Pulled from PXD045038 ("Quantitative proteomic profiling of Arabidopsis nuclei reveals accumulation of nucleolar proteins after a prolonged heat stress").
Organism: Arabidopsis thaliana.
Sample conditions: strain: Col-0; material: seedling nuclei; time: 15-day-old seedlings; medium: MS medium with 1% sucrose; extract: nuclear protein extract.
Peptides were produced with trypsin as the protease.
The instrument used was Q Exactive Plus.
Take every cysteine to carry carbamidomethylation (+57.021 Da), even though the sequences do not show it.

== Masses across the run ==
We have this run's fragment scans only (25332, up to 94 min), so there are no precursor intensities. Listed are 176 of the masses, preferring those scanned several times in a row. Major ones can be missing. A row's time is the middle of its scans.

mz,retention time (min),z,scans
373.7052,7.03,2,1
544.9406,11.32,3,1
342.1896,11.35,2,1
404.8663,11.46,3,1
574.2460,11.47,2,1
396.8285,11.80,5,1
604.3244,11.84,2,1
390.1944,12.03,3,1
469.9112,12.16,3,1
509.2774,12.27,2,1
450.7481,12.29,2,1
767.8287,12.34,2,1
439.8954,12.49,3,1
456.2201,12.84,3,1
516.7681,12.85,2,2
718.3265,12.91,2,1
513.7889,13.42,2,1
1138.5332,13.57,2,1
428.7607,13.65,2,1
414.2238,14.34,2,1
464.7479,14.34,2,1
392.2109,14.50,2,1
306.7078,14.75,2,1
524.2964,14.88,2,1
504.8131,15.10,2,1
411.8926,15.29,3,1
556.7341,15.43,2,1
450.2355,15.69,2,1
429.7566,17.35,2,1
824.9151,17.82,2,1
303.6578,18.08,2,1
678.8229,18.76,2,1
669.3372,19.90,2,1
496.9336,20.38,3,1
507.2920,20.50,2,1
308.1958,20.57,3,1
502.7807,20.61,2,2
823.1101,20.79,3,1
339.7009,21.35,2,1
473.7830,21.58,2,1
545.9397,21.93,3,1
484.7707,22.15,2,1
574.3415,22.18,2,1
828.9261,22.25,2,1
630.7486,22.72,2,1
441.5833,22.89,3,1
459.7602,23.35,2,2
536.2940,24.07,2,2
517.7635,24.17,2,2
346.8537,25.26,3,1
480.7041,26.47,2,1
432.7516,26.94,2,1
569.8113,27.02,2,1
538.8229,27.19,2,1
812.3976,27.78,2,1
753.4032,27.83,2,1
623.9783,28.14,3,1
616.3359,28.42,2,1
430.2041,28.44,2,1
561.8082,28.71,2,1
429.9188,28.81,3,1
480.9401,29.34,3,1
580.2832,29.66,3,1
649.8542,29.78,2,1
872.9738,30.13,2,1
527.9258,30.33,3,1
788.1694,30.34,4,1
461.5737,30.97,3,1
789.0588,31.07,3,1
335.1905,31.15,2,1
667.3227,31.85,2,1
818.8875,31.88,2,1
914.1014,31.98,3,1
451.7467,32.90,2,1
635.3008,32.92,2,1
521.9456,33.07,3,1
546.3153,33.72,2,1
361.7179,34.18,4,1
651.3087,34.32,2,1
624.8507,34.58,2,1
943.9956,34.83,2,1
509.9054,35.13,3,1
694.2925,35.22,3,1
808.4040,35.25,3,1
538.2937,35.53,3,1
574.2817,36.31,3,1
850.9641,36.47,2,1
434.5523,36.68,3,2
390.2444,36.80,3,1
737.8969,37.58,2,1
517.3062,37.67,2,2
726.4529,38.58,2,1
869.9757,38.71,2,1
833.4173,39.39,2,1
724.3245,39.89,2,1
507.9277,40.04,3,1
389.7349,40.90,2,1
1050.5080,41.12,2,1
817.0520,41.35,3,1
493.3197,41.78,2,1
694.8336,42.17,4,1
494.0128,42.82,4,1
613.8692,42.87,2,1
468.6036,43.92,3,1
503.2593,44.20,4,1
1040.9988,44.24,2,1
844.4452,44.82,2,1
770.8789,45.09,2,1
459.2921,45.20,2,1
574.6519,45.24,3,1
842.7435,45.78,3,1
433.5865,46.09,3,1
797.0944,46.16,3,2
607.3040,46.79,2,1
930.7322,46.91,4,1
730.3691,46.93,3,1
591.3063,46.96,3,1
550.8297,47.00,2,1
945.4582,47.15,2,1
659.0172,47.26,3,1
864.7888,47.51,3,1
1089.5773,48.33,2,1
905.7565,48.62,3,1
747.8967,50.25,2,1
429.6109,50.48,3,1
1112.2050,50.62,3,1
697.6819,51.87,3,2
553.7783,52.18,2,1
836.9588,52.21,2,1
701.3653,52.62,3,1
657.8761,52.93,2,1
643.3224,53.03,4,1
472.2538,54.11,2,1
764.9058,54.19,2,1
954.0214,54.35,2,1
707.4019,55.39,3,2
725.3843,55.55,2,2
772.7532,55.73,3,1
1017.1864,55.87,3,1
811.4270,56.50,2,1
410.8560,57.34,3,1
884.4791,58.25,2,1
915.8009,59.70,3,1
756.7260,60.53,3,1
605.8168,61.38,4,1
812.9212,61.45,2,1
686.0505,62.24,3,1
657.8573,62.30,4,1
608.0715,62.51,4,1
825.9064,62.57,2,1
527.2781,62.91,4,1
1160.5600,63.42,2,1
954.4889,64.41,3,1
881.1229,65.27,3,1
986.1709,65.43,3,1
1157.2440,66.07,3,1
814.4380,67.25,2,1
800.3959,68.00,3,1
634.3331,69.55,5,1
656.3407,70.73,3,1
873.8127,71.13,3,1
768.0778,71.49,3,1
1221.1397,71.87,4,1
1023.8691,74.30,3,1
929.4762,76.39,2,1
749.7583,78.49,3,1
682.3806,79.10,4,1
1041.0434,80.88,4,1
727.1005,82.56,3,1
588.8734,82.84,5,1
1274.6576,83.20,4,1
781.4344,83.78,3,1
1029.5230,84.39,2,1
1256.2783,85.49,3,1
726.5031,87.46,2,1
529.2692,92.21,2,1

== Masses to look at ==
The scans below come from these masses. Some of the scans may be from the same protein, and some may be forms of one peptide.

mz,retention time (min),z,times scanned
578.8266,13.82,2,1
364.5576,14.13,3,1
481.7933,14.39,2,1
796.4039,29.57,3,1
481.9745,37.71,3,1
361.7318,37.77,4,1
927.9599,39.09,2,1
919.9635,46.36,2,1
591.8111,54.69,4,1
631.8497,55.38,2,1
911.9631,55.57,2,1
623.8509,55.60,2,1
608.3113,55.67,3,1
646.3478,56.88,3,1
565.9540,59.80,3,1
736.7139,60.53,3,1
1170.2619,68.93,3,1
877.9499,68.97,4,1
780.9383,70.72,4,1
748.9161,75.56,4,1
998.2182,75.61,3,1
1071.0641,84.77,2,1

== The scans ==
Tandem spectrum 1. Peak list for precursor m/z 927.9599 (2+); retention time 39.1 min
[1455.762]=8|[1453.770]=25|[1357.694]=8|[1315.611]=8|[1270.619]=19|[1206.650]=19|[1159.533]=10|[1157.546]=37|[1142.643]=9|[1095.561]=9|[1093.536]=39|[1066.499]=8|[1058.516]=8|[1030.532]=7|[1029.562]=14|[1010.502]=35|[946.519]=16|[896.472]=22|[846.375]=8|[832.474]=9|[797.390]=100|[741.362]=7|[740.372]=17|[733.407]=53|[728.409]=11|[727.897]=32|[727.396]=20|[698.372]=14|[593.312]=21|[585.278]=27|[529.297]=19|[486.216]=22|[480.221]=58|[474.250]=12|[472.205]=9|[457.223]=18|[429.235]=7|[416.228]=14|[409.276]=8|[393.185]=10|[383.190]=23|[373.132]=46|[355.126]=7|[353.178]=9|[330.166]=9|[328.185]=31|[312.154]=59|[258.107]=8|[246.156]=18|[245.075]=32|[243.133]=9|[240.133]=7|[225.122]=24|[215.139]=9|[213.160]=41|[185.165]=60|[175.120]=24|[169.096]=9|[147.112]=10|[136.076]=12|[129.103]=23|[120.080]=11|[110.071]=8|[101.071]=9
Explained peaks: 175.120: y1 +R | 246.156: y2 +A | 393.185: y3 +M[+15.9949] | 480.221: y4 +S | 593.312: y5 +I | 740.372: y6 +F | 797.390: y7 +G | 896.472: y8 +V | 1010.502: y9 +N | 1157.546: y10 +M[+15.9949] | 1270.619: y11 +I | 213.160: b2 +LV | 328.185: b3 +D | 457.223: b4 +E | 585.278: b5 +Q | 698.372: b6 +I | 1058.516: b9 +M[+15.9949]NV | 1093.536: y10-64 | 1357.694: b12-18 | 185.165: a2 | 429.235: a4 | 245.075: internal DE | 258.107: internal EQ | 355.126: internal DEQ-18 | 373.132: internal DEQ | 472.205: internal VDEQ | 486.216: internal DEQI | 101.071: imm Q | 120.080: imm F
Leading candidate: LVDEQIM[+15.9949]NVGFISM[+15.9949]AR (very strong, 99%)
Protein: Glutathione S-transferase U5 (GSTU5, P46421)

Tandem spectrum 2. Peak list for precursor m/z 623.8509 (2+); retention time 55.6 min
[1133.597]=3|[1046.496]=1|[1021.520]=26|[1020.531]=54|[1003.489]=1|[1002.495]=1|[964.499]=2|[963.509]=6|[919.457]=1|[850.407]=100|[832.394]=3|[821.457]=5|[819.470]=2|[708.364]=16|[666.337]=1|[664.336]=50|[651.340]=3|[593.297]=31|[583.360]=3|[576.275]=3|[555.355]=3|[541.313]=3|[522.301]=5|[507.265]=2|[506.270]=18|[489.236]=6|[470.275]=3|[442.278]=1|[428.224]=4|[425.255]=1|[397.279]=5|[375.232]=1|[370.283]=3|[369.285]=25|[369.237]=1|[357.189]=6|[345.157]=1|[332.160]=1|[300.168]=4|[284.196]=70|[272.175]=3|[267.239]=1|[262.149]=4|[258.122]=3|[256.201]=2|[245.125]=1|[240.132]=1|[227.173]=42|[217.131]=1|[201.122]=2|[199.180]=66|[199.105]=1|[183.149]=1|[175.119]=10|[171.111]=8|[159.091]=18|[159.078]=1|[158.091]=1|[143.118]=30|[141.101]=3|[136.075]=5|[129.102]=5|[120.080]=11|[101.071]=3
Explained peaks: 175.119: y1 +R | 262.149: y2 +S | 506.270: y4 +PF | 593.297: y5 +S | 664.336: y6 +A | 850.407: y7 +W | 963.509: y8 +I | 1020.531: y9 +G | 1133.597: y10 +L | 227.173: b2 +LL | 284.196: b3 +G | 397.279: b4 +I | 583.360: b5 +W | 158.091: y1-17 | 245.125: y2-17 | 489.236: y4-17 | 576.275: y5-17 | 832.394: y7-18 | 1002.495: y9-18 | 1003.489: y9-17 | 199.180: a2 | 256.201: a3 | 369.285: a4 | 143.118: internal LG-28 | 171.111: internal LG | 258.122: internal WA | 272.175: internal IW-28 | 300.168: internal IW | 332.160: internal SPF | 357.189: internal GIW | 428.224: internal GIWA | 470.275: internal LGIW | 120.080: imm F | 159.091: imm W
Leading candidate: LLGIWASPFSR (very strong, 99%)
Protein: Glutathione S-transferase U5 (GSTU5, P46421) (or a close relative)

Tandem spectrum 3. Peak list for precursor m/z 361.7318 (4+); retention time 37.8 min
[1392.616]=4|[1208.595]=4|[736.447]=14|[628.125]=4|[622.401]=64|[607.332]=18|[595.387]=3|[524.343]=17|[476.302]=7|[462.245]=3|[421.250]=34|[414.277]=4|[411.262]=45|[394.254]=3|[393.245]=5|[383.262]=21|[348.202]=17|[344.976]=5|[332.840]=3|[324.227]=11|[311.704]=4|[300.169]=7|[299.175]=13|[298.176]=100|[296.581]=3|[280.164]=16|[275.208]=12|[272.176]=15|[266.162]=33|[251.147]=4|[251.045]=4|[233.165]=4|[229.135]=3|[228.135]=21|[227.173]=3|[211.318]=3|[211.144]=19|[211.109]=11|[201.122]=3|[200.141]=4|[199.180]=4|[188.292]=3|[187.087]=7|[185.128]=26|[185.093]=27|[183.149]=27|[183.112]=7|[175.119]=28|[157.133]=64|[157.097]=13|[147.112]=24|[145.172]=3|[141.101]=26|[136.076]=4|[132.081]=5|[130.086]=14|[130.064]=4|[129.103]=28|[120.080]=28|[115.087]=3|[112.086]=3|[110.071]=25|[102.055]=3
Explained peaks: 147.112: y1 +K | 275.208: y2 +K | 622.401: y5 +PIH | 311.704: y5^2 | 736.447: y6 +N | 185.093: b2 +SP | 298.176: b3 +L | 411.262: b4 +L | 524.343: b5 +L | 595.387: b6 +A | 129.103: y1-18 | 130.086: y1-17 | 394.254: y3-18 | 280.164: b3-18 | 393.245: b4-18 | 157.097: a2 | 157.133: internal LA-28 | 183.149: internal PL-28 | 185.128: internal LA | 199.180: internal LL-28 | 200.141: internal LN-28 | 211.144: internal PL | 227.173: internal LL | 228.135: internal LN | 266.162: internal HK | 324.227: internal PLL | 348.202: internal PIH | 462.245: internal NPIH | 110.071: imm H
Leading candidate: SPLLLALNPIHKK (very strong, 99%)
Protein: Glutathione S-transferase U5 (GSTU5, P46421)

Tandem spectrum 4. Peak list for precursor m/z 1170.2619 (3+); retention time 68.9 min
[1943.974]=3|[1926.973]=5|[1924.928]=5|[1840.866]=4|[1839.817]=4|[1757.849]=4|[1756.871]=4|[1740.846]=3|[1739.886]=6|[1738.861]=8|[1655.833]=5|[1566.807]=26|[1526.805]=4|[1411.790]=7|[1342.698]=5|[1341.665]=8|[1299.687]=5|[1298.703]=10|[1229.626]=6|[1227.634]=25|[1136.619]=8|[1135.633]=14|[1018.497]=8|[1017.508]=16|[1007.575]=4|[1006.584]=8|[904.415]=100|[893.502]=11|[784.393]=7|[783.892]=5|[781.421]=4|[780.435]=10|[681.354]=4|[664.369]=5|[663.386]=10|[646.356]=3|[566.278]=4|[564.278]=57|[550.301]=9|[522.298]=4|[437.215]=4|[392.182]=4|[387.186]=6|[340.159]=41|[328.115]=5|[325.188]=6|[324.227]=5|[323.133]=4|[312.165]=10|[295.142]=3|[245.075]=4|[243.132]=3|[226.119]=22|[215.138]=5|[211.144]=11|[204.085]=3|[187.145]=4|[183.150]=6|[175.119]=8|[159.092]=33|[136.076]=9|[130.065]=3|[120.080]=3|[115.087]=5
Explained peaks: 175.119: y1 +R | 564.278: y4 +PYE | 340.159: y5^2 +D | 904.415: y7 +PQ | 1017.508: y8 +L | 1227.634: y10 +PI | 1341.665: y11 +N | 1566.807: y13 +PQ | 783.892: y13^2 | 215.138: b2 +TI | 681.354: b6 | 780.435: b7 +V | 893.502: b8 +I | 1006.584: b9 +L | 1135.633: b10 +E | 1298.703: b11 +Y | 1411.790: b12 +I | 1526.805: b13 +D | 1655.833: b14 +E | 1756.871: b15 +T | 1738.861: b15-18 | 1342.698: b23-18^2 | 187.145: a2 | 183.150: internal PI-28 | 211.144: internal PI | 226.119: internal PQ | 243.132: internal LE | 245.075: internal DE | 324.227: internal PIL | 325.188: internal NPI | 392.182: internal YID | 437.215: internal PQNP | 550.301: internal PQNPI | 663.386: internal PQNPIL | 664.369: internal PILPQD | 136.076: imm Y | 159.092: imm W | 784.393: y13^2 isotope
Leading candidate: TILESHVILEYIDETWPQNPILPQDPYER (very strong, 99%)
Protein: Glutathione S-transferase U5 (GSTU5, P46421)

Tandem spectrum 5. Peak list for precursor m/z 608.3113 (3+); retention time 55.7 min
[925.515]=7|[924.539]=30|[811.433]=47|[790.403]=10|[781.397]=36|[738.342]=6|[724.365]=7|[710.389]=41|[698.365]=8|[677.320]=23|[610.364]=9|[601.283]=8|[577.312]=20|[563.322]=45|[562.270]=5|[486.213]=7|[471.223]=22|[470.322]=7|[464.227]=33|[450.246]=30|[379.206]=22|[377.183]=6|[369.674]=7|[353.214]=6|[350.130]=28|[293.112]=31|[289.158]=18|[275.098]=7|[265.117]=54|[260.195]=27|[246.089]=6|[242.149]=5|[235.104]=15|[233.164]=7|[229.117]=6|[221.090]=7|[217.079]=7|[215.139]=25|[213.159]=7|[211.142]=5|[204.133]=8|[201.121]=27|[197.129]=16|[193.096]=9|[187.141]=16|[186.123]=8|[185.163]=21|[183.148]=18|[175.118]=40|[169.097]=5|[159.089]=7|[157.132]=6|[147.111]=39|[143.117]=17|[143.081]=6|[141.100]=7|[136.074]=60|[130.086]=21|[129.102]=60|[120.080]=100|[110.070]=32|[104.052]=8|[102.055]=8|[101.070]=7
Compared with scan 1, the neutral mass is about 31.99 Da lighter. Shared peaks include scan 1's b2, b6 and y1.
Explained peaks: 175.118: y1 +R | 464.227: y4 +SMA | 577.312: y5 +I | 289.158: y5^2 | 781.397: y7 +GF | 213.159: b2 +LV | 698.365: b6 | 185.163: a2 | 486.213: internal DEQI | 101.070: imm Q | 102.055: imm E | 104.052: imm M | 120.080: imm F
Leading candidate: LVDEQIMNVGFISMAR (strong, 90%)
Protein: Glutathione S-transferase U5 (GSTU5, P46421)

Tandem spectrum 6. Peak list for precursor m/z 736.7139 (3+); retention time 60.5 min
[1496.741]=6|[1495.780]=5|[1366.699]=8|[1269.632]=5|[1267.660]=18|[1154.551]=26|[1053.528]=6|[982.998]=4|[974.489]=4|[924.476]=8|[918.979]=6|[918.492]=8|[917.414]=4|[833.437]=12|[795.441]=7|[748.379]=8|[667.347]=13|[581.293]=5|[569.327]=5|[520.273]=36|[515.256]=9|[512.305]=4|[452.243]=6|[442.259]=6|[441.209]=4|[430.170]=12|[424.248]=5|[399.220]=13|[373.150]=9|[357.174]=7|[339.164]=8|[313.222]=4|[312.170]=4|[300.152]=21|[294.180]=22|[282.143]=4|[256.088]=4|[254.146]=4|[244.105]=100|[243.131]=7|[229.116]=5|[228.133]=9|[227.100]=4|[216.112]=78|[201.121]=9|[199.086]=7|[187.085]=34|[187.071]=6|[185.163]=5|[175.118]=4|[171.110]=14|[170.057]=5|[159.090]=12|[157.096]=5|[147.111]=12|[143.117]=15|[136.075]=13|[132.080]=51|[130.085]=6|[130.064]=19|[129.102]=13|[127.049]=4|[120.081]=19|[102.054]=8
Explained peaks: 147.111: y1 +K | 294.180: y2 +F | 520.273: y4 +PE | 667.347: y5 +F | 795.441: y6 +K | 924.476: y7 +E | 1053.528: y8 +E | 1154.551: y9 +T | 1267.660: y10 +I | 1366.699: y11 +V | 1495.780: y12 +E | 748.379: y12^2 | 833.437: y14^2 +GL | 918.492: y16^2 +GI | 982.998: y17^2 +E | 244.105: b2 +GW | 373.150: b3 +E | 430.170: b4 +G | 129.102: y1-18 | 130.085: y1-17 | 974.489: y17-17^2 | 216.112: a2 | 143.117: internal GI-28 | 171.110: internal GI | 187.071: internal EG | 201.121: internal EV-28 | 227.100: internal PE | 228.133: internal GIG | 229.116: internal EV | 243.131: internal LE | 282.143: internal EGI-18 | 300.152: internal EGI | 357.174: internal EGIG | 399.220: internal GLEV | 102.054: imm E | 120.081: imm F | 159.090: imm W
Leading candidate: GWEGIGLEVITEEKFPEFK (very strong, 99%)
Protein: Glutathione S-transferase U5 (GSTU5, P46421)

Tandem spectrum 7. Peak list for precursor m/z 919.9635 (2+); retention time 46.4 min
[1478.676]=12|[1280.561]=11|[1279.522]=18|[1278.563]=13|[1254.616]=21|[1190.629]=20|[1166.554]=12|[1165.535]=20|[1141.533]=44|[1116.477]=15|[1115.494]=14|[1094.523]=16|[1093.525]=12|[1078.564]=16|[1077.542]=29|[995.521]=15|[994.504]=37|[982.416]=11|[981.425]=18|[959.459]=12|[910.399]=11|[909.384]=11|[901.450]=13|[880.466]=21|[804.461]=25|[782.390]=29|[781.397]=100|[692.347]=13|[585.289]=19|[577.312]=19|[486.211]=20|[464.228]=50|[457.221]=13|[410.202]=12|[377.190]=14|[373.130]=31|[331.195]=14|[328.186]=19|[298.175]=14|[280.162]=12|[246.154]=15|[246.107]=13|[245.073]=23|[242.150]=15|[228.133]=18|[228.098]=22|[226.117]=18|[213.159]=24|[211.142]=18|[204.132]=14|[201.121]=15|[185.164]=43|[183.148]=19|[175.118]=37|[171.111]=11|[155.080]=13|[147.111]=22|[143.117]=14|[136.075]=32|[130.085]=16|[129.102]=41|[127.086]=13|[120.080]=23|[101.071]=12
Relative to scan 1, the neutral mass is about 15.99 Da lighter. The peaks in common include scan 1's b2, b3, b4, b5, y1 and y2. Shifted by that mass: scan 1's y3 to 377.190, y4 to 464.228, y5 to 577.312, y7 to 781.397, y8 to 880.466.
Explained peaks: 175.118: y1 +R | 246.154: y2 +A | 377.190: y3 +M | 464.228: y4 +S | 577.312: y5 +I | 781.397: y7 +GF | 880.466: y8 +V | 994.504: y9 +N | 1141.533: y10 +M[+15.9949] | 1254.616: y11 +I | 213.159: b2 +LV | 328.186: b3 +D | 457.221: b4 +E | 585.289: b5 +Q | 959.459: b8 +IM[+15.9949]N | 1077.542: y10-64 | 1190.629: y11-64 | 185.164: a2 | 373.130: internal DEQ | 101.071: imm Q | 120.080: imm F
Leading candidate: LVDEQIM[+15.9949]NVGFISMAR (very strong, 99%)
Protein: Glutathione S-transferase U5 (GSTU5, P46421)

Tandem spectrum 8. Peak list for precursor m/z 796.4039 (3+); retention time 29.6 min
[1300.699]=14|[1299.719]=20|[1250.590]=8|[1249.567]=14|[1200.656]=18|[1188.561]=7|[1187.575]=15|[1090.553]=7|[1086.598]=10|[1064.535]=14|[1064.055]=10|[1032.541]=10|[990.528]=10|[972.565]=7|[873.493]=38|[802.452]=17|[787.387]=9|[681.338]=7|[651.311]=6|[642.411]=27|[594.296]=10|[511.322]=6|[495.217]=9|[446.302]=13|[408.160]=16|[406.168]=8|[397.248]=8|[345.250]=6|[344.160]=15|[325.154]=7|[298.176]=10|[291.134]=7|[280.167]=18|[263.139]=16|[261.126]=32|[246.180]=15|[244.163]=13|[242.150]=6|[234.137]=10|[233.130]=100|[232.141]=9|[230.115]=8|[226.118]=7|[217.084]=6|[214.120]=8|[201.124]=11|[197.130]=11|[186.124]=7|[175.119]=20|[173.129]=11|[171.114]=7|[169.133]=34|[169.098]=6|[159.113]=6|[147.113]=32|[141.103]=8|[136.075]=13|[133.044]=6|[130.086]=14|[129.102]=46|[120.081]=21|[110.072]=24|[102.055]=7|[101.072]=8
Explained peaks: 147.113: y1 +K | 246.180: y2 +V | 345.250: y3 +V | 173.129: y3^2 | 446.302: y4 +T | 642.411: y6 +PV | 802.452: y7 +C | 873.493: y8 +A | 972.565: y9 +V | 1086.598: y10 +N | 1200.656: y11 +N | 1299.719: y12 +V | 990.528: y19^2 | 1064.055: y20^2 +M[+15.9949] | 261.126: b2 +M[+15.9949]I | 408.160: b3 +M[+15.9949] | 495.217: b9^2 | 1187.575: b11 +VV | 594.296: b11^2 | 651.311: b12^2 +N | 129.102: y1-18 | 130.086: y1-17 | 197.130: b2-64 | 233.130: a2 | 171.114: internal VA | 186.124: internal VN-28 | 201.124: internal VT | 214.120: internal VN | 280.167: internal PVT-18 | 298.176: internal PVT | 397.248: internal PVTV | 110.072: imm H | 133.044: imm C(cam)
Leading candidate: M[+15.9949]IM[+15.9949]GSVSNHVVNNVACPVTVVK (very strong, 99%)
Protein: hypothetical protein (At3g17020, A0A384KJY5)

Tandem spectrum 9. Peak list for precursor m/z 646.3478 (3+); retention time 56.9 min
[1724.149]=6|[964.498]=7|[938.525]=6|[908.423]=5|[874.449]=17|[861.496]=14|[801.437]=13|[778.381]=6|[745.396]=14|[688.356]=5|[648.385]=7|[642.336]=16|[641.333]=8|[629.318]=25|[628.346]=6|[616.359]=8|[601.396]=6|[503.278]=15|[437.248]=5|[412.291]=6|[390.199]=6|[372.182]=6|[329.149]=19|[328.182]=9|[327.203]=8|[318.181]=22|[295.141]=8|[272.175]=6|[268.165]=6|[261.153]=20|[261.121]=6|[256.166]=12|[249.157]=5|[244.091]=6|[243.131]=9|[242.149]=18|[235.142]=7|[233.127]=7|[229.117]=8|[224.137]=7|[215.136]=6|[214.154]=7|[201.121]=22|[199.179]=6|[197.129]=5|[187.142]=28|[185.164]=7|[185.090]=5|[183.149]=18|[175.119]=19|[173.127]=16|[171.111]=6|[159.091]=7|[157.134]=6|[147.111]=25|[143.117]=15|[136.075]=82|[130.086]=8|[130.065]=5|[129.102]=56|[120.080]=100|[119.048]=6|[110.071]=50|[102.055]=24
Explained peaks: 147.111: y1 +K | 261.153: y2 +N | 390.199: y3 +E | 503.278: y4 +L | 616.359: y5 +I | 745.396: y6 +E | 874.449: y7 +E | 412.291: b4 | 801.437: b7 +PYE | 964.498: b8 +Y | 129.102: y1-18 | 130.086: y1-17 | 372.182: y3-18 | 268.165: internal GIP | 102.055: imm E | 136.075: imm Y
Leading candidate: LKGIPYEYVEEILENK (very strong, 99%)
Protein: Glutathione S-transferase U5 (GSTU5, P46421)

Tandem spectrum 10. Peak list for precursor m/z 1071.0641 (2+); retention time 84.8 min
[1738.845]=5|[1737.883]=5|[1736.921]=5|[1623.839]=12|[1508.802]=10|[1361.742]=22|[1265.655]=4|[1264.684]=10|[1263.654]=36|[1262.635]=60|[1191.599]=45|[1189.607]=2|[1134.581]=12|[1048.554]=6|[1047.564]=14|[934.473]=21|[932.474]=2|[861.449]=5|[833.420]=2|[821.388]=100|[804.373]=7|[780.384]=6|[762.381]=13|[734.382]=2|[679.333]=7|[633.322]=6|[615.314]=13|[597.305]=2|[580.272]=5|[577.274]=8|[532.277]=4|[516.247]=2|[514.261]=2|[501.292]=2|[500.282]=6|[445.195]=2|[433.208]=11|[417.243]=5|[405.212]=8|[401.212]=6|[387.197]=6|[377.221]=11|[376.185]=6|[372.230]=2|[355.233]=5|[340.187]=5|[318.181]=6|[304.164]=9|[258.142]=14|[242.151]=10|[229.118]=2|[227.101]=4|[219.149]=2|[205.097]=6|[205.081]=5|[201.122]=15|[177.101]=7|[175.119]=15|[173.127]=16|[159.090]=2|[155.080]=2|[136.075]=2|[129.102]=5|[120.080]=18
Explained peaks: 175.119: y1 +R | 304.164: y2 +E | 417.243: y3 +L | 577.274: y4 +C | 821.388: y6 +PF | 934.473: y7 +I | 1047.564: y8 +L | 1134.581: y9 +S | 1191.599: y10 +G | 1262.635: y11 +A | 1361.742: y12 +V | 1508.802: y13 +F | 1623.839: y14 +D | 1736.921: y15 +L | 201.122: b2 +TV | 258.142: b3 +G | 405.212: b4 +F | 633.322: b6 +LD | 780.384: b7 +F | 804.373: y6-17 | 387.197: b4-18 | 500.282: b5-18 | 615.314: b6-18 | 762.381: b7-18 | 861.449: b8-18 | 932.474: b9-18 | 1189.607: b12-18 | 173.127: a2 | 177.101: internal GF-28 | 205.097: internal GF | 229.118: internal LD | 318.181: internal GFL | 376.185: internal FLD | 433.208: internal GFLD | 120.080: imm F
Leading candidate: TVGFLDFVAGSLIPFCLER (very strong, 99%)
Protein: Glutathione S-transferase U5 (GSTU5, P46421)

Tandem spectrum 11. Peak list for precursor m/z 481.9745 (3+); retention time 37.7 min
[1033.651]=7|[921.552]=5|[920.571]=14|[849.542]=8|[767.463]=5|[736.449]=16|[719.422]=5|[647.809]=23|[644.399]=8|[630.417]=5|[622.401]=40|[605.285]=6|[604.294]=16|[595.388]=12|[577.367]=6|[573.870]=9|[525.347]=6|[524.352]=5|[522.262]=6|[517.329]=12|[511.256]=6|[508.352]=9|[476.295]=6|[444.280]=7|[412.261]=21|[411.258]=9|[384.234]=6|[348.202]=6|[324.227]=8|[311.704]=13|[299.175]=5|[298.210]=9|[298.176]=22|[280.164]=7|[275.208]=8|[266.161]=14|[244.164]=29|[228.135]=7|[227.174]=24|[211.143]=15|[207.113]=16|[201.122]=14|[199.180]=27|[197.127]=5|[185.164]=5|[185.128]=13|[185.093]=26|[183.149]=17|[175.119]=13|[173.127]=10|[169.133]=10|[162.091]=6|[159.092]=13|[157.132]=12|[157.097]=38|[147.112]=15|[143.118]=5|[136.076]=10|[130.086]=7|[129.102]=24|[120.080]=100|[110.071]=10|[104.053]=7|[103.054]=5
Same neutral mass as scan 3, in a different charge state and at about the same time. Recurring here: that scan's b4, b5, b6, y1, y2, y5, y5^2 and y6.
Explained peaks: 147.112: y1 +K | 275.208: y2 +K | 412.261: y3 +H | 525.347: y4 +I | 622.401: y5 +P | 311.704: y5^2 | 736.449: y6 +N | 849.542: y7 +L | 920.571: y8 +A | 1033.651: y9 +L | 517.329: y9^2 | 573.870: y10^2 +L | 630.417: y11^2 +L | 185.093: b2 +SP | 298.176: b3 +L | 411.258: b4 +L | 524.352: b5 +L | 595.388: b6 +A | 129.102: y1-18 | 130.086: y1-17 | 719.422: y6-17 | 280.164: b3-18 | 577.367: b6-18 | 157.097: a2 | 476.295: precursor-17^3 | 298.210: internal LLA | 324.227: internal PLL | 348.202: internal PIH | 508.352: internal PLLLA | 110.071: imm H
Leading candidate: SPLLLALNPIHKK (very strong, 99%)
Protein: Glutathione S-transferase U5 (GSTU5, P46421)

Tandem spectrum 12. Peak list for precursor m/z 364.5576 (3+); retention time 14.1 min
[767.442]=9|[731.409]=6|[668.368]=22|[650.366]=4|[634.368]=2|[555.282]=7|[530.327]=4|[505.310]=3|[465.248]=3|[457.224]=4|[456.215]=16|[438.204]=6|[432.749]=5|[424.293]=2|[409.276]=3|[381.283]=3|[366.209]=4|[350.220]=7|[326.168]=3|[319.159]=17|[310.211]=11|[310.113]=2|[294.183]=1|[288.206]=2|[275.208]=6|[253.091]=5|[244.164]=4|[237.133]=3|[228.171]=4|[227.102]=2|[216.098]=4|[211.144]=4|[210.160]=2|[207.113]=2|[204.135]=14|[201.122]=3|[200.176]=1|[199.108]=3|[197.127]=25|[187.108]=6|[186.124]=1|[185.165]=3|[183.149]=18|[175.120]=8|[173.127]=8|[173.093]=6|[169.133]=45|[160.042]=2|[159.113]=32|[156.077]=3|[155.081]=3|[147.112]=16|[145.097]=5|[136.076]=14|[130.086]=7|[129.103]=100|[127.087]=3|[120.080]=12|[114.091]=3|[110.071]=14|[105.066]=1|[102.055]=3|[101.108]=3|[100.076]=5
Explained peaks: 147.112: y1 +K | 204.135: y2 +G | 319.159: y3 +N[+0.9840] | 456.215: y4 +H | 555.282: y5 +V | 668.368: y6 +L | 767.442: y7 +V | 432.749: y8^2 +P | 228.171: b2 +KV | 424.293: b4 +PV | 129.103: y1-18 | 130.086: y1-17 | 186.124: y2-18 | 187.108: y2-17 | 438.204: y4-18 | 210.160: b2-18 | 211.144: b2-17 | 310.211: b6-17^2 | 101.108: a1 | 200.176: a2 | 310.113: internal HN[+0.9840]G | 350.220: internal LVH | 110.071: imm H
Leading candidate: KVPVLVHN[+0.9840]GK (very strong, 99%)
Protein: Glutathione S-transferase U5 (GSTU5, P46421) (or a close relative)

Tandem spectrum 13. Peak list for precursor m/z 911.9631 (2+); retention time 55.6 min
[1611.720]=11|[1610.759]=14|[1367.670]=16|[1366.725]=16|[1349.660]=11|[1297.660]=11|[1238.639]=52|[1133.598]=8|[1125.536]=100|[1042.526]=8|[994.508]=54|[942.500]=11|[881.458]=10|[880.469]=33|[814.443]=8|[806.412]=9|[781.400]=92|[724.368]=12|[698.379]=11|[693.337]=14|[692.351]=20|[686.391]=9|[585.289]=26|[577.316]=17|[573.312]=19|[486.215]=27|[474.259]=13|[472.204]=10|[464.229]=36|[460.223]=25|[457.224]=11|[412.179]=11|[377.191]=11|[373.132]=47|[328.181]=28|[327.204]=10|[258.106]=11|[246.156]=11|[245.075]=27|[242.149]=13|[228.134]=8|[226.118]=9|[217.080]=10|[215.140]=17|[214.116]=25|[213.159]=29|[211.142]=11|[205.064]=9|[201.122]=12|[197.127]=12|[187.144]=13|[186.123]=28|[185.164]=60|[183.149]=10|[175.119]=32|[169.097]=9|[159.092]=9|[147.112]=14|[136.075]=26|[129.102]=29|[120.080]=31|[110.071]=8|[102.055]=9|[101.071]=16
The same neutral mass as scan 5, in a different charge state and at about the same time. Recurring here: scan 5's b2, b6, y1, y4, y5 and y7.
Explained peaks: 175.119: y1 +R | 246.156: y2 +A | 377.191: y3 +M | 464.229: y4 +S | 577.316: y5 +I | 724.368: y6 +F | 781.400: y7 +G | 880.469: y8 +V | 994.508: y9 +N | 1125.536: y10 +M | 1238.639: y11 +I | 1610.759: y14 +DEQ | 213.159: b2 +LV | 328.181: b3 +D | 457.224: b4 +E | 585.289: b5 +Q | 698.379: b6 +I | 1042.526: b9 +MNV | 1349.660: y12-17 | 185.164: a2 | 186.123: internal NV-28 | 201.122: internal IS | 214.116: internal NV | 217.080: internal DE-28 | 242.149: internal QI | 245.075: internal DE | 258.106: internal EQ | 373.132: internal DEQ | 472.204: internal VDEQ | 486.215: internal DEQI | 101.071: imm Q | 102.055: imm E | 120.080: imm F
Leading candidate: LVDEQIMNVGFISMAR (very strong, 99%)
Protein: Glutathione S-transferase U5 (GSTU5, P46421)

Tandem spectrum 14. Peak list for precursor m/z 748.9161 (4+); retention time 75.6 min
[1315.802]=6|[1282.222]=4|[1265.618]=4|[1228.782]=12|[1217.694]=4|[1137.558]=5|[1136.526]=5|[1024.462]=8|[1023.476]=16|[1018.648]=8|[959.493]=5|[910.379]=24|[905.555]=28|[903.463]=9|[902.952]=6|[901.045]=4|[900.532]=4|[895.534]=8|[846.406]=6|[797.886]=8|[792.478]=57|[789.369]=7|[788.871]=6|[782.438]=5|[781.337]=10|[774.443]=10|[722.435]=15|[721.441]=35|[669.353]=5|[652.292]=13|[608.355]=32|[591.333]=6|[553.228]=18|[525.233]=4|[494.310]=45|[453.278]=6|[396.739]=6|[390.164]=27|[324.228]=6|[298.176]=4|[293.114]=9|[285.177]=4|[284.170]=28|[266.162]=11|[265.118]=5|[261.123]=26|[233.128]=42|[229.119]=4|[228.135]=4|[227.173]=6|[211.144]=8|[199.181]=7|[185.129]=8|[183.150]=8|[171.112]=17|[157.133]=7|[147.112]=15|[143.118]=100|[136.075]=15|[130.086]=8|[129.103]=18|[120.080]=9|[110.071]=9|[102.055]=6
Explained peaks: 147.112: y1 +K | 284.170: y2 +H | 494.310: y4 +PI | 608.355: y5 +N | 721.441: y6 +L | 792.478: y7 +A | 396.739: y7^2 | 905.555: y8 +L | 453.278: y8^2 | 1018.648: y9 +L | 1228.782: y11 +PL | 1315.802: y12 +S | 900.532: y16^2 | 171.112: b2 +GI | 129.103: y1-18 | 130.086: y1-17 | 266.162: y2-18 | 591.333: y5-17 | 143.118: a2 | 157.133: internal LA-28 | 183.150: internal IP-28 | 185.129: internal LA | 199.181: internal IL-28 | 211.144: internal IP | 227.173: internal IL | 228.135: internal LN | 229.119: internal VE | 233.128: internal PY-28 | 261.123: internal PY | 265.118: internal YE-28 | 293.114: internal YE | 298.176: internal SPL | 324.228: internal PLL | 390.164: internal PYE | 553.228: internal PYEY | 652.292: internal PYEYV | 781.337: internal PYEYVE | 102.055: imm E | 110.071: imm H | 136.075: imm Y
Leading candidate: GIPYEYVEEILENKSPLLLALNPIHK (strong, 90%)
Protein: Glutathione S-transferase U5 (GSTU5, P46421)

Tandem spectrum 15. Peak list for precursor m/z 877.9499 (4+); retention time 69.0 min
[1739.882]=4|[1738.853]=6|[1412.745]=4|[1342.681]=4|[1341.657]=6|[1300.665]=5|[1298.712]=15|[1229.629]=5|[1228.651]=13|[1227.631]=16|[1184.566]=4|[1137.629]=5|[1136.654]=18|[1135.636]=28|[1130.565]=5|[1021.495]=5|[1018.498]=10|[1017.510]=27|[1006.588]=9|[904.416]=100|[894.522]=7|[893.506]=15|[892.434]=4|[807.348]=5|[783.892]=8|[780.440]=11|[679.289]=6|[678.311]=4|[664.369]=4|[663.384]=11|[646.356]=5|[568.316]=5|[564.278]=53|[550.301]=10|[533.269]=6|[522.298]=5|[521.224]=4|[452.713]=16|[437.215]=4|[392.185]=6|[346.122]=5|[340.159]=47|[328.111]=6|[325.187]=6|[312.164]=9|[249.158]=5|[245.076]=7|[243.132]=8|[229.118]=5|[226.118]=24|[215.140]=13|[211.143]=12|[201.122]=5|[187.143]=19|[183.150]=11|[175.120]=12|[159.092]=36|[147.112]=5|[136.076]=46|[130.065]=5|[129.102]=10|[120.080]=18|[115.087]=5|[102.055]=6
Same neutral mass as scan 4, in a different charge state and at about the same time. Recurring here: scan 4's y1, y4, y5^2, y7, y8, y10, y11 and y13^2.
Explained peaks: 175.120: y1 +R | 564.278: y4 +PYE | 340.159: y5^2 +D | 807.348: y6 +Q | 904.416: y7 +P | 452.713: y7^2 | 1017.510: y8 +L | 1130.565: y9 +I | 1227.631: y10 +P | 1341.657: y11 +N | 783.892: y13^2 +PQ | 215.140: b2 +TI | 780.440: b7 | 893.506: b8 +I | 1006.588: b9 +L | 1135.636: b10 +E | 568.316: b10^2 | 1298.712: b11 +Y | 1342.681: b23-18^2 | 187.143: a2 | 183.150: internal PI-28 | 201.122: internal ID-28 | 211.143: internal PI | 226.118: internal PQ | 229.118: internal ID | 243.132: internal LE | 245.076: internal DE | 325.187: internal NPI | 346.122: internal DET | 437.215: internal PQNP | 521.224: internal EYID | 550.301: internal PQNPI | 663.384: internal PQNPIL | 664.369: internal PILPQD | 102.055: imm E | 136.076: imm Y | 159.092: imm W
Leading candidate: TILESHVILEYIDETWPQNPILPQDPYER (very strong, 99%)
Protein: Glutathione S-transferase U5 (GSTU5, P46421)

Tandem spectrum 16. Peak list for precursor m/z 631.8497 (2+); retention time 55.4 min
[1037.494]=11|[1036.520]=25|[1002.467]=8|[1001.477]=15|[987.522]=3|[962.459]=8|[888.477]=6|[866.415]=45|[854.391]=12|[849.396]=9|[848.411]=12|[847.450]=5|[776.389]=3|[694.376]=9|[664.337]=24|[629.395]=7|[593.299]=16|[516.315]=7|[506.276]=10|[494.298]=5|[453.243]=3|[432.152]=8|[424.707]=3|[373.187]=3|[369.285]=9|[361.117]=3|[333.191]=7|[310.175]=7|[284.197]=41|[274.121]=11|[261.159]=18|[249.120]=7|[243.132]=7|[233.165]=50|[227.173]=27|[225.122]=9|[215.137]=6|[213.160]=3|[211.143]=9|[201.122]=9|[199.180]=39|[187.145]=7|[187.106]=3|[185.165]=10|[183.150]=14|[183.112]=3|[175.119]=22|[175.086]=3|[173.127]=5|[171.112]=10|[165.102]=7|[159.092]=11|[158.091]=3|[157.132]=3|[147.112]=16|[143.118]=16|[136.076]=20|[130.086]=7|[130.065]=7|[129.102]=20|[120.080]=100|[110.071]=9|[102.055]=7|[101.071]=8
Against scan 2, the neutral mass is about 16.00 Da heavier. The peaks in common include scan 2's b2, b3, y1, y4, y5 and y6. Moved by the same mass: scan 2's y7 to 866.415, y9 to 1036.520.
Explained peaks: 175.119: y1 +R | 506.276: y4 +PFS | 593.299: y5 +S | 664.337: y6 +A | 866.415: y7 +W[+15.9949] | 1036.520: y9 +GI | 227.173: b2 +LL | 284.197: b3 +G | 158.091: y1-17 | 848.411: y7-18 | 849.396: y7-17 | 424.707: y7-18^2 | 962.459: y8-17 | 199.180: a2 | 143.118: internal LG-28 | 171.112: internal LG | 274.121: internal W[+15.9949]A | 373.187: internal GIW[+15.9949] | 120.080: imm F | 159.092: imm W
Leading candidate: LLGIW[+15.9949]ASPFSR (strong, 90%)
Protein: Glutathione S-transferase U5 (GSTU5, P46421) (or a close relative)

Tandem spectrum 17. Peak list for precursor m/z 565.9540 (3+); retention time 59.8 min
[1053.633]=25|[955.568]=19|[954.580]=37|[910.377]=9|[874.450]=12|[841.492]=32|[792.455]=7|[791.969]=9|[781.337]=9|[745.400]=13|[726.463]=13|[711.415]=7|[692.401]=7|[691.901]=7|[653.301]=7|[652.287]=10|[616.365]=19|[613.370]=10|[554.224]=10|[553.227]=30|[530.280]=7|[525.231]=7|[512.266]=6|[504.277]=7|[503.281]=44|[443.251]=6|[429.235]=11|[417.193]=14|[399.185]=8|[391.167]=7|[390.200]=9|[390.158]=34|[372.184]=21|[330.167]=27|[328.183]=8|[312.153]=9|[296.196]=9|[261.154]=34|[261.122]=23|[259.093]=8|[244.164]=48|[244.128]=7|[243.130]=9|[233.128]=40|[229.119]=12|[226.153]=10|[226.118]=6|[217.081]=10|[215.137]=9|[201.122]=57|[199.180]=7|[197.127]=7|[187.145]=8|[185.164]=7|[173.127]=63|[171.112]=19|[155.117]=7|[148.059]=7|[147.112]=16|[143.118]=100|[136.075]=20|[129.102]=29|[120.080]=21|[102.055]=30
Against scan 9, the neutral mass is about 241.18 Da lighter. Recurring here: scan 9's y1, y2, y3, y4, y5, y6 and y7. Moved by the same mass: scan 9's b4 to 171.112 (b2 here).
Explained peaks: 147.112: y1 +K | 261.154: y2 +N | 390.200: y3 +E | 503.281: y4 +L | 616.365: y5 +I | 745.400: y6 +E | 874.450: y7 +E | 171.112: b2 +GI | 129.102: y1-18 | 244.128: y2-17 | 372.184: y3-18 | 143.118: a2 | 553.227: internal PYEY | 781.337: internal PYEYVE | 102.055: imm E | 136.075: imm Y
Leading candidate: GIPYEYVEEILENK (very strong, 99%)
Protein: Glutathione S-transferase U5 (GSTU5, P46421)

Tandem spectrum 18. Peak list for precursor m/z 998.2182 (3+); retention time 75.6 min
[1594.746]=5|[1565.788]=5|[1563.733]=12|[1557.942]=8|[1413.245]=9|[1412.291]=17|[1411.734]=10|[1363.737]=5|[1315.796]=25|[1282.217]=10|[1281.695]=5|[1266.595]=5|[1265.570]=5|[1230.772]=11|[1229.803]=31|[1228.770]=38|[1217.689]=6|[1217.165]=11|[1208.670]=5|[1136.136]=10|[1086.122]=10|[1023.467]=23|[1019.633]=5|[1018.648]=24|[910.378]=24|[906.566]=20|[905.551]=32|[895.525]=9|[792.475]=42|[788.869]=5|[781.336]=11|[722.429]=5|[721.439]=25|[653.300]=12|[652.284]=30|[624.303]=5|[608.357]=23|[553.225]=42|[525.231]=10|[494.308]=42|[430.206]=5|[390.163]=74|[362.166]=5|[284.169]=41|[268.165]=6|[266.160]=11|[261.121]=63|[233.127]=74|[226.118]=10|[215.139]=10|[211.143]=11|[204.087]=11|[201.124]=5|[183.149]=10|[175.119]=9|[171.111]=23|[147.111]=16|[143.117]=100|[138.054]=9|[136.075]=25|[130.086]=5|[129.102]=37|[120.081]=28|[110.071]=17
Same neutral mass as scan 14, in a different charge state and at about the same time. Recurring here: scan 14's y4, y5, y6, y7, y8, y9, y11 and y12.
Explained peaks: 147.111: y1 +K | 284.169: y2 +H | 494.308: y4 +PI | 608.357: y5 +N | 721.439: y6 +L | 792.475: y7 +A | 905.551: y8 +L | 1018.648: y9 +L | 1228.770: y11 +PL | 1315.796: y12 +S | 1557.942: y14 +NK | 1086.122: y19^2 | 1281.695: y22^2 +EYV | 171.111: b2 +GI | 268.165: b3 +P | 129.102: y1-18 | 130.086: y1-17 | 266.160: y2-18 | 1208.670: y21-17^2 | 143.117: a2 | 183.149: internal IP-28 | 211.143: internal IP | 233.127: internal PY-28 | 261.121: internal PY | 390.163: internal PYE | 553.225: internal PYEY | 781.336: internal PYEYVE | 110.071: imm H | 136.075: imm Y
Leading candidate: GIPYEYVEEILENKSPLLLALNPIHK (very strong, 99%)
Protein: Glutathione S-transferase U5 (GSTU5, P46421)

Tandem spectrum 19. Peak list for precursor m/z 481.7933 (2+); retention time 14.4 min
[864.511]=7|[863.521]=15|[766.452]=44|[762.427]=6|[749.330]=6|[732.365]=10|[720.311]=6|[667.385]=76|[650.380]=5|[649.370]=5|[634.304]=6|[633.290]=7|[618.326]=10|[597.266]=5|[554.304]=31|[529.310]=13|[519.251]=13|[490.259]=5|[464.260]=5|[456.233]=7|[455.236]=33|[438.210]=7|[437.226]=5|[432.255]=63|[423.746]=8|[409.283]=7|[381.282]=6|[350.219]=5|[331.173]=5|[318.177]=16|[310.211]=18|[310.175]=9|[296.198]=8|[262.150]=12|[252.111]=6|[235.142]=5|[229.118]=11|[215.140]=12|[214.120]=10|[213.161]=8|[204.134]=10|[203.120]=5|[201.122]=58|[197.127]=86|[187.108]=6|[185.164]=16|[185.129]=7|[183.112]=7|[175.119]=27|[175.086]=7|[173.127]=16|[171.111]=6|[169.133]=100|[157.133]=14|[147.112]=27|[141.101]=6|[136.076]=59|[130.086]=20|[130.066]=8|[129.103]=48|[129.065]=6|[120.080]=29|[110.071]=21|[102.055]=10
Explained peaks: 147.112: y1 +K | 204.134: y2 +G | 318.177: y3 +N | 455.236: y4 +H | 554.304: y5 +V | 667.385: y6 +L | 766.452: y7 +V | 863.521: y8 +P | 432.255: y8^2 | 197.127: b2 +VP | 296.198: b3 +V | 409.283: b4 +L | 129.103: y1-18 | 130.086: y1-17 | 187.108: y2-17 | 437.226: y4-18 | 438.210: y4-17 | 423.746: y8-17^2 | 169.133: a2 | 381.282: a4 | 185.164: internal VL-28 | 213.161: internal VL | 252.111: internal HN | 310.211: internal PVL | 350.219: internal LVH | 464.260: internal LVHN | 110.071: imm H
Leading candidate: VPVLVHNGK (very strong, 99%)
Protein: Glutathione S-transferase U5 (GSTU5, P46421) (or a close relative)

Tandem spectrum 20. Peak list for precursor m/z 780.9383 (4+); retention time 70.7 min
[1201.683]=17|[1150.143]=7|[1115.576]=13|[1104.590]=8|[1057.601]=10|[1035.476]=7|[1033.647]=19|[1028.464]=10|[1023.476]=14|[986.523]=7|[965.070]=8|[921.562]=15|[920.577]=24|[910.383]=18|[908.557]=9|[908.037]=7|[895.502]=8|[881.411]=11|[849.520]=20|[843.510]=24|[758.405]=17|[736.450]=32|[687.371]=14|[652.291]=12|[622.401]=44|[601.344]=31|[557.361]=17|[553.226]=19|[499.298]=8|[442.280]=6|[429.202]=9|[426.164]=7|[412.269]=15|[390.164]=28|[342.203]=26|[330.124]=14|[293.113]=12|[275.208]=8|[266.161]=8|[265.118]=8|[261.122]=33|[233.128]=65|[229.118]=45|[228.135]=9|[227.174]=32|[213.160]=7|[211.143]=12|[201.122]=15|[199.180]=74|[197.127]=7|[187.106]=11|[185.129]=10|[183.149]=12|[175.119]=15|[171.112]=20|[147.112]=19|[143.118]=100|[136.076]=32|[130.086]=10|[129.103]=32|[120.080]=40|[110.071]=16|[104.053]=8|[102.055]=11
Compared with scan 14, this peptide measures about 128.09 Da heavier. Shared peaks include scan 14's b2 and y1. Shifted by that mass: that scan's y2 to 412.269 (y3 here), y4 to 622.401 (y5 here), y5 to 736.450 (y6 here), y6 to 849.520 (y7 here), y7 to 920.577 (y8 here).
Explained peaks: 147.112: y1 +K | 275.208: y2 +K | 412.269: y3 +H | 622.401: y5 +PI | 736.450: y6 +N | 849.520: y7 +L | 920.577: y8 +A | 1033.647: y9 +L | 843.510: y15^2 | 908.037: y16^2 +E | 171.112: b2 +GI | 129.103: y1-18 | 130.086: y1-17 | 143.118: a2 | 390.164: internal PYE | 553.226: internal PYEY | 652.291: internal PYEYV | 102.055: imm E | 110.071: imm H | 136.076: imm Y
Leading candidate: GIPYEYVEEILENKSPLLLALNPIHKK (strong, 90%)
Protein: Glutathione S-transferase U5 (GSTU5, P46421)

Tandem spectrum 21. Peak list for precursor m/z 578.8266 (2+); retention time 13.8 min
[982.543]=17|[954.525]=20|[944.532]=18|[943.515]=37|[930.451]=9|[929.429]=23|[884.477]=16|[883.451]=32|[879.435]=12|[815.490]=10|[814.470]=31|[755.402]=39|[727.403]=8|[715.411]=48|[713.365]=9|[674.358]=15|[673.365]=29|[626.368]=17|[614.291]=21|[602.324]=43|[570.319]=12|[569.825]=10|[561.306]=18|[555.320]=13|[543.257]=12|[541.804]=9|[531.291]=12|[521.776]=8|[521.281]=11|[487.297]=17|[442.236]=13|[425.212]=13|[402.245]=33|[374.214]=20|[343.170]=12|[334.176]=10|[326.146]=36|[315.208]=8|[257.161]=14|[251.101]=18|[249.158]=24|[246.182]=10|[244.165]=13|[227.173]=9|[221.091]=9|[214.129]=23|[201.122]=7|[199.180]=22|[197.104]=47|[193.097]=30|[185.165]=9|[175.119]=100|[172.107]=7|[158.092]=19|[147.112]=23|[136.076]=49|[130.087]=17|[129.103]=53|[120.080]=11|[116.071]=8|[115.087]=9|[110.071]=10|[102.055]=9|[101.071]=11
Explained peaks: 175.119: y1 +R | 402.245: y3 +QV | 531.291: y4 +E | 602.324: y5 +A | 715.411: y6 +L | 814.470: y7 +V | 943.515: y8 +E | 214.129: b2 +GR | 343.170: b3 +E | 442.236: b4 +V | 555.320: b5 +L | 626.368: b6 +A | 755.402: b7 +E | 883.451: b8 +Q | 982.543: b9 +V | 158.092: y1-17 | 257.161: y2-17 | 541.804: y9-17^2 | 197.104: b2-17 | 326.146: b3-17 | 425.212: b4-17 | 727.403: a7 | 569.825: precursor-18^2 | 570.319: precursor-17^2 | 101.071: imm Q | 102.055: imm E
Leading candidate: GREVLAEQVR (very strong, 99%)
Protein: Glutathione S-transferase U5 (GSTU5, P46421)

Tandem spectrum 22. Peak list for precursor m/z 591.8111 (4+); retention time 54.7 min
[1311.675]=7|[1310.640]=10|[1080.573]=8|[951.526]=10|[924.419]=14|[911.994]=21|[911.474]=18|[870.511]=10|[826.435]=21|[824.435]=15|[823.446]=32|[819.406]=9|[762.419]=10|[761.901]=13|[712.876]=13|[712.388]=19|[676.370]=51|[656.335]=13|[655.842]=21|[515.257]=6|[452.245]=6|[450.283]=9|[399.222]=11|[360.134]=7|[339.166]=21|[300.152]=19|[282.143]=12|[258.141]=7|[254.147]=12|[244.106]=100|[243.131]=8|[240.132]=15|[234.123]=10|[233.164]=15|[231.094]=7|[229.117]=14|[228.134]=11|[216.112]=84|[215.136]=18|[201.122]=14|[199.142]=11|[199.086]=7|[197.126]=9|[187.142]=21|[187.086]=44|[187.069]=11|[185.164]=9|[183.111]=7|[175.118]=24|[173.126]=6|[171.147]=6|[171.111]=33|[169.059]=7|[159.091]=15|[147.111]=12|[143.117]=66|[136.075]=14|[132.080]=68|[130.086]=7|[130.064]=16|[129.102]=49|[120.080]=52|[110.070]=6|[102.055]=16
Compared with scan 6, the neutral mass is about 156.10 Da heavier. The peaks in common include that scan's b2. Shifted by that mass: that scan's y2 to 450.283 (y3 here), y4 to 676.370 (y5 here), y5 to 823.446 (y6 here), y6 to 951.526 (y7 here), y7 to 1080.573 (y8 here).
Explained peaks: 175.118: y1 +R | 450.283: y3 +FK | 676.370: y5 +PE | 823.446: y6 +F | 951.526: y7 +K | 1080.573: y8 +E | 655.842: y10^2 +TE | 712.388: y11^2 +I | 826.435: y13^2 +EV | 911.474: y15^2 +GL | 244.106: b2 +GW | 216.112: a2 | 228.134: internal GIG | 282.143: internal EGI-18 | 300.152: internal EGI | 399.222: internal GLEV | 102.055: imm E | 120.080: imm F | 159.091: imm W
Leading candidate: GWEGIGLEVITEEKFPEFKR (very strong, 99%)
Protein: Glutathione S-transferase U5 (GSTU5, P46421)

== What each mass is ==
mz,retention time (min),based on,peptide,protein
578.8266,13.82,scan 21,GREVLAEQVR,GSTU5
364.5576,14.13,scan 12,KVPVLVHN[+0.9840]GK,GSTU5 (or a close relative)
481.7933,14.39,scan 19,VPVLVHNGK,GSTU5 (or a close relative)
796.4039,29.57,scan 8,M[+15.9949]IM[+15.9949]GSVSNHVVNNVACPVTVVK,hypothetical protein (A0A384KJY5)
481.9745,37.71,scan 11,SPLLLALNPIHKK,GSTU5
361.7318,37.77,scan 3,SPLLLALNPIHKK,GSTU5
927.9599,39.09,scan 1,LVDEQIM[+15.9949]NVGFISM[+15.9949]AR,GSTU5
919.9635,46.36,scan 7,LVDEQIM[+15.9949]NVGFISMAR,GSTU5
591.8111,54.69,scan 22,GWEGIGLEVITEEKFPEFKR,GSTU5
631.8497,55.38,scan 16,LLGIW[+15.9949]ASPFSR,GSTU5 (or a close relative)
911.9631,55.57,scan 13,LVDEQIMNVGFISMAR,GSTU5
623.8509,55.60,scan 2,LLGIWASPFSR,GSTU5 (or a close relative)
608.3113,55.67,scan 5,LVDEQIMNVGFISMAR,GSTU5
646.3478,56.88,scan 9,LKGIPYEYVEEILENK,GSTU5
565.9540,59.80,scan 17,GIPYEYVEEILENK,GSTU5
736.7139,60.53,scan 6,GWEGIGLEVITEEKFPEFK,GSTU5
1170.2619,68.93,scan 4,TILESHVILEYIDETWPQNPILPQDPYER,GSTU5
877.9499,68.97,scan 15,TILESHVILEYIDETWPQNPILPQDPYER,GSTU5
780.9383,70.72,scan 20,GIPYEYVEEILENKSPLLLALNPIHKK,GSTU5
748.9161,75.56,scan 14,GIPYEYVEEILENKSPLLLALNPIHK,GSTU5
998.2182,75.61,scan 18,GIPYEYVEEILENKSPLLLALNPIHK,GSTU5
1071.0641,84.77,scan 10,TVGFLDFVAGSLIPFCLER,GSTU5

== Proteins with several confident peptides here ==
- Scans 1, 2, 3, 4, 5, 6, 7, 9, 10, 11, 12, 13, 14, 15, 16, 17, 18, 19, 20, 21 and 22: 14 peptides of Glutathione S-transferase U5 (GSTU5, P46421). These scans cover residues 9-19, 27-93, 102-117, 122-131 and 151-189 of its 224 residues. 3 of the peptides could also come from a close relative.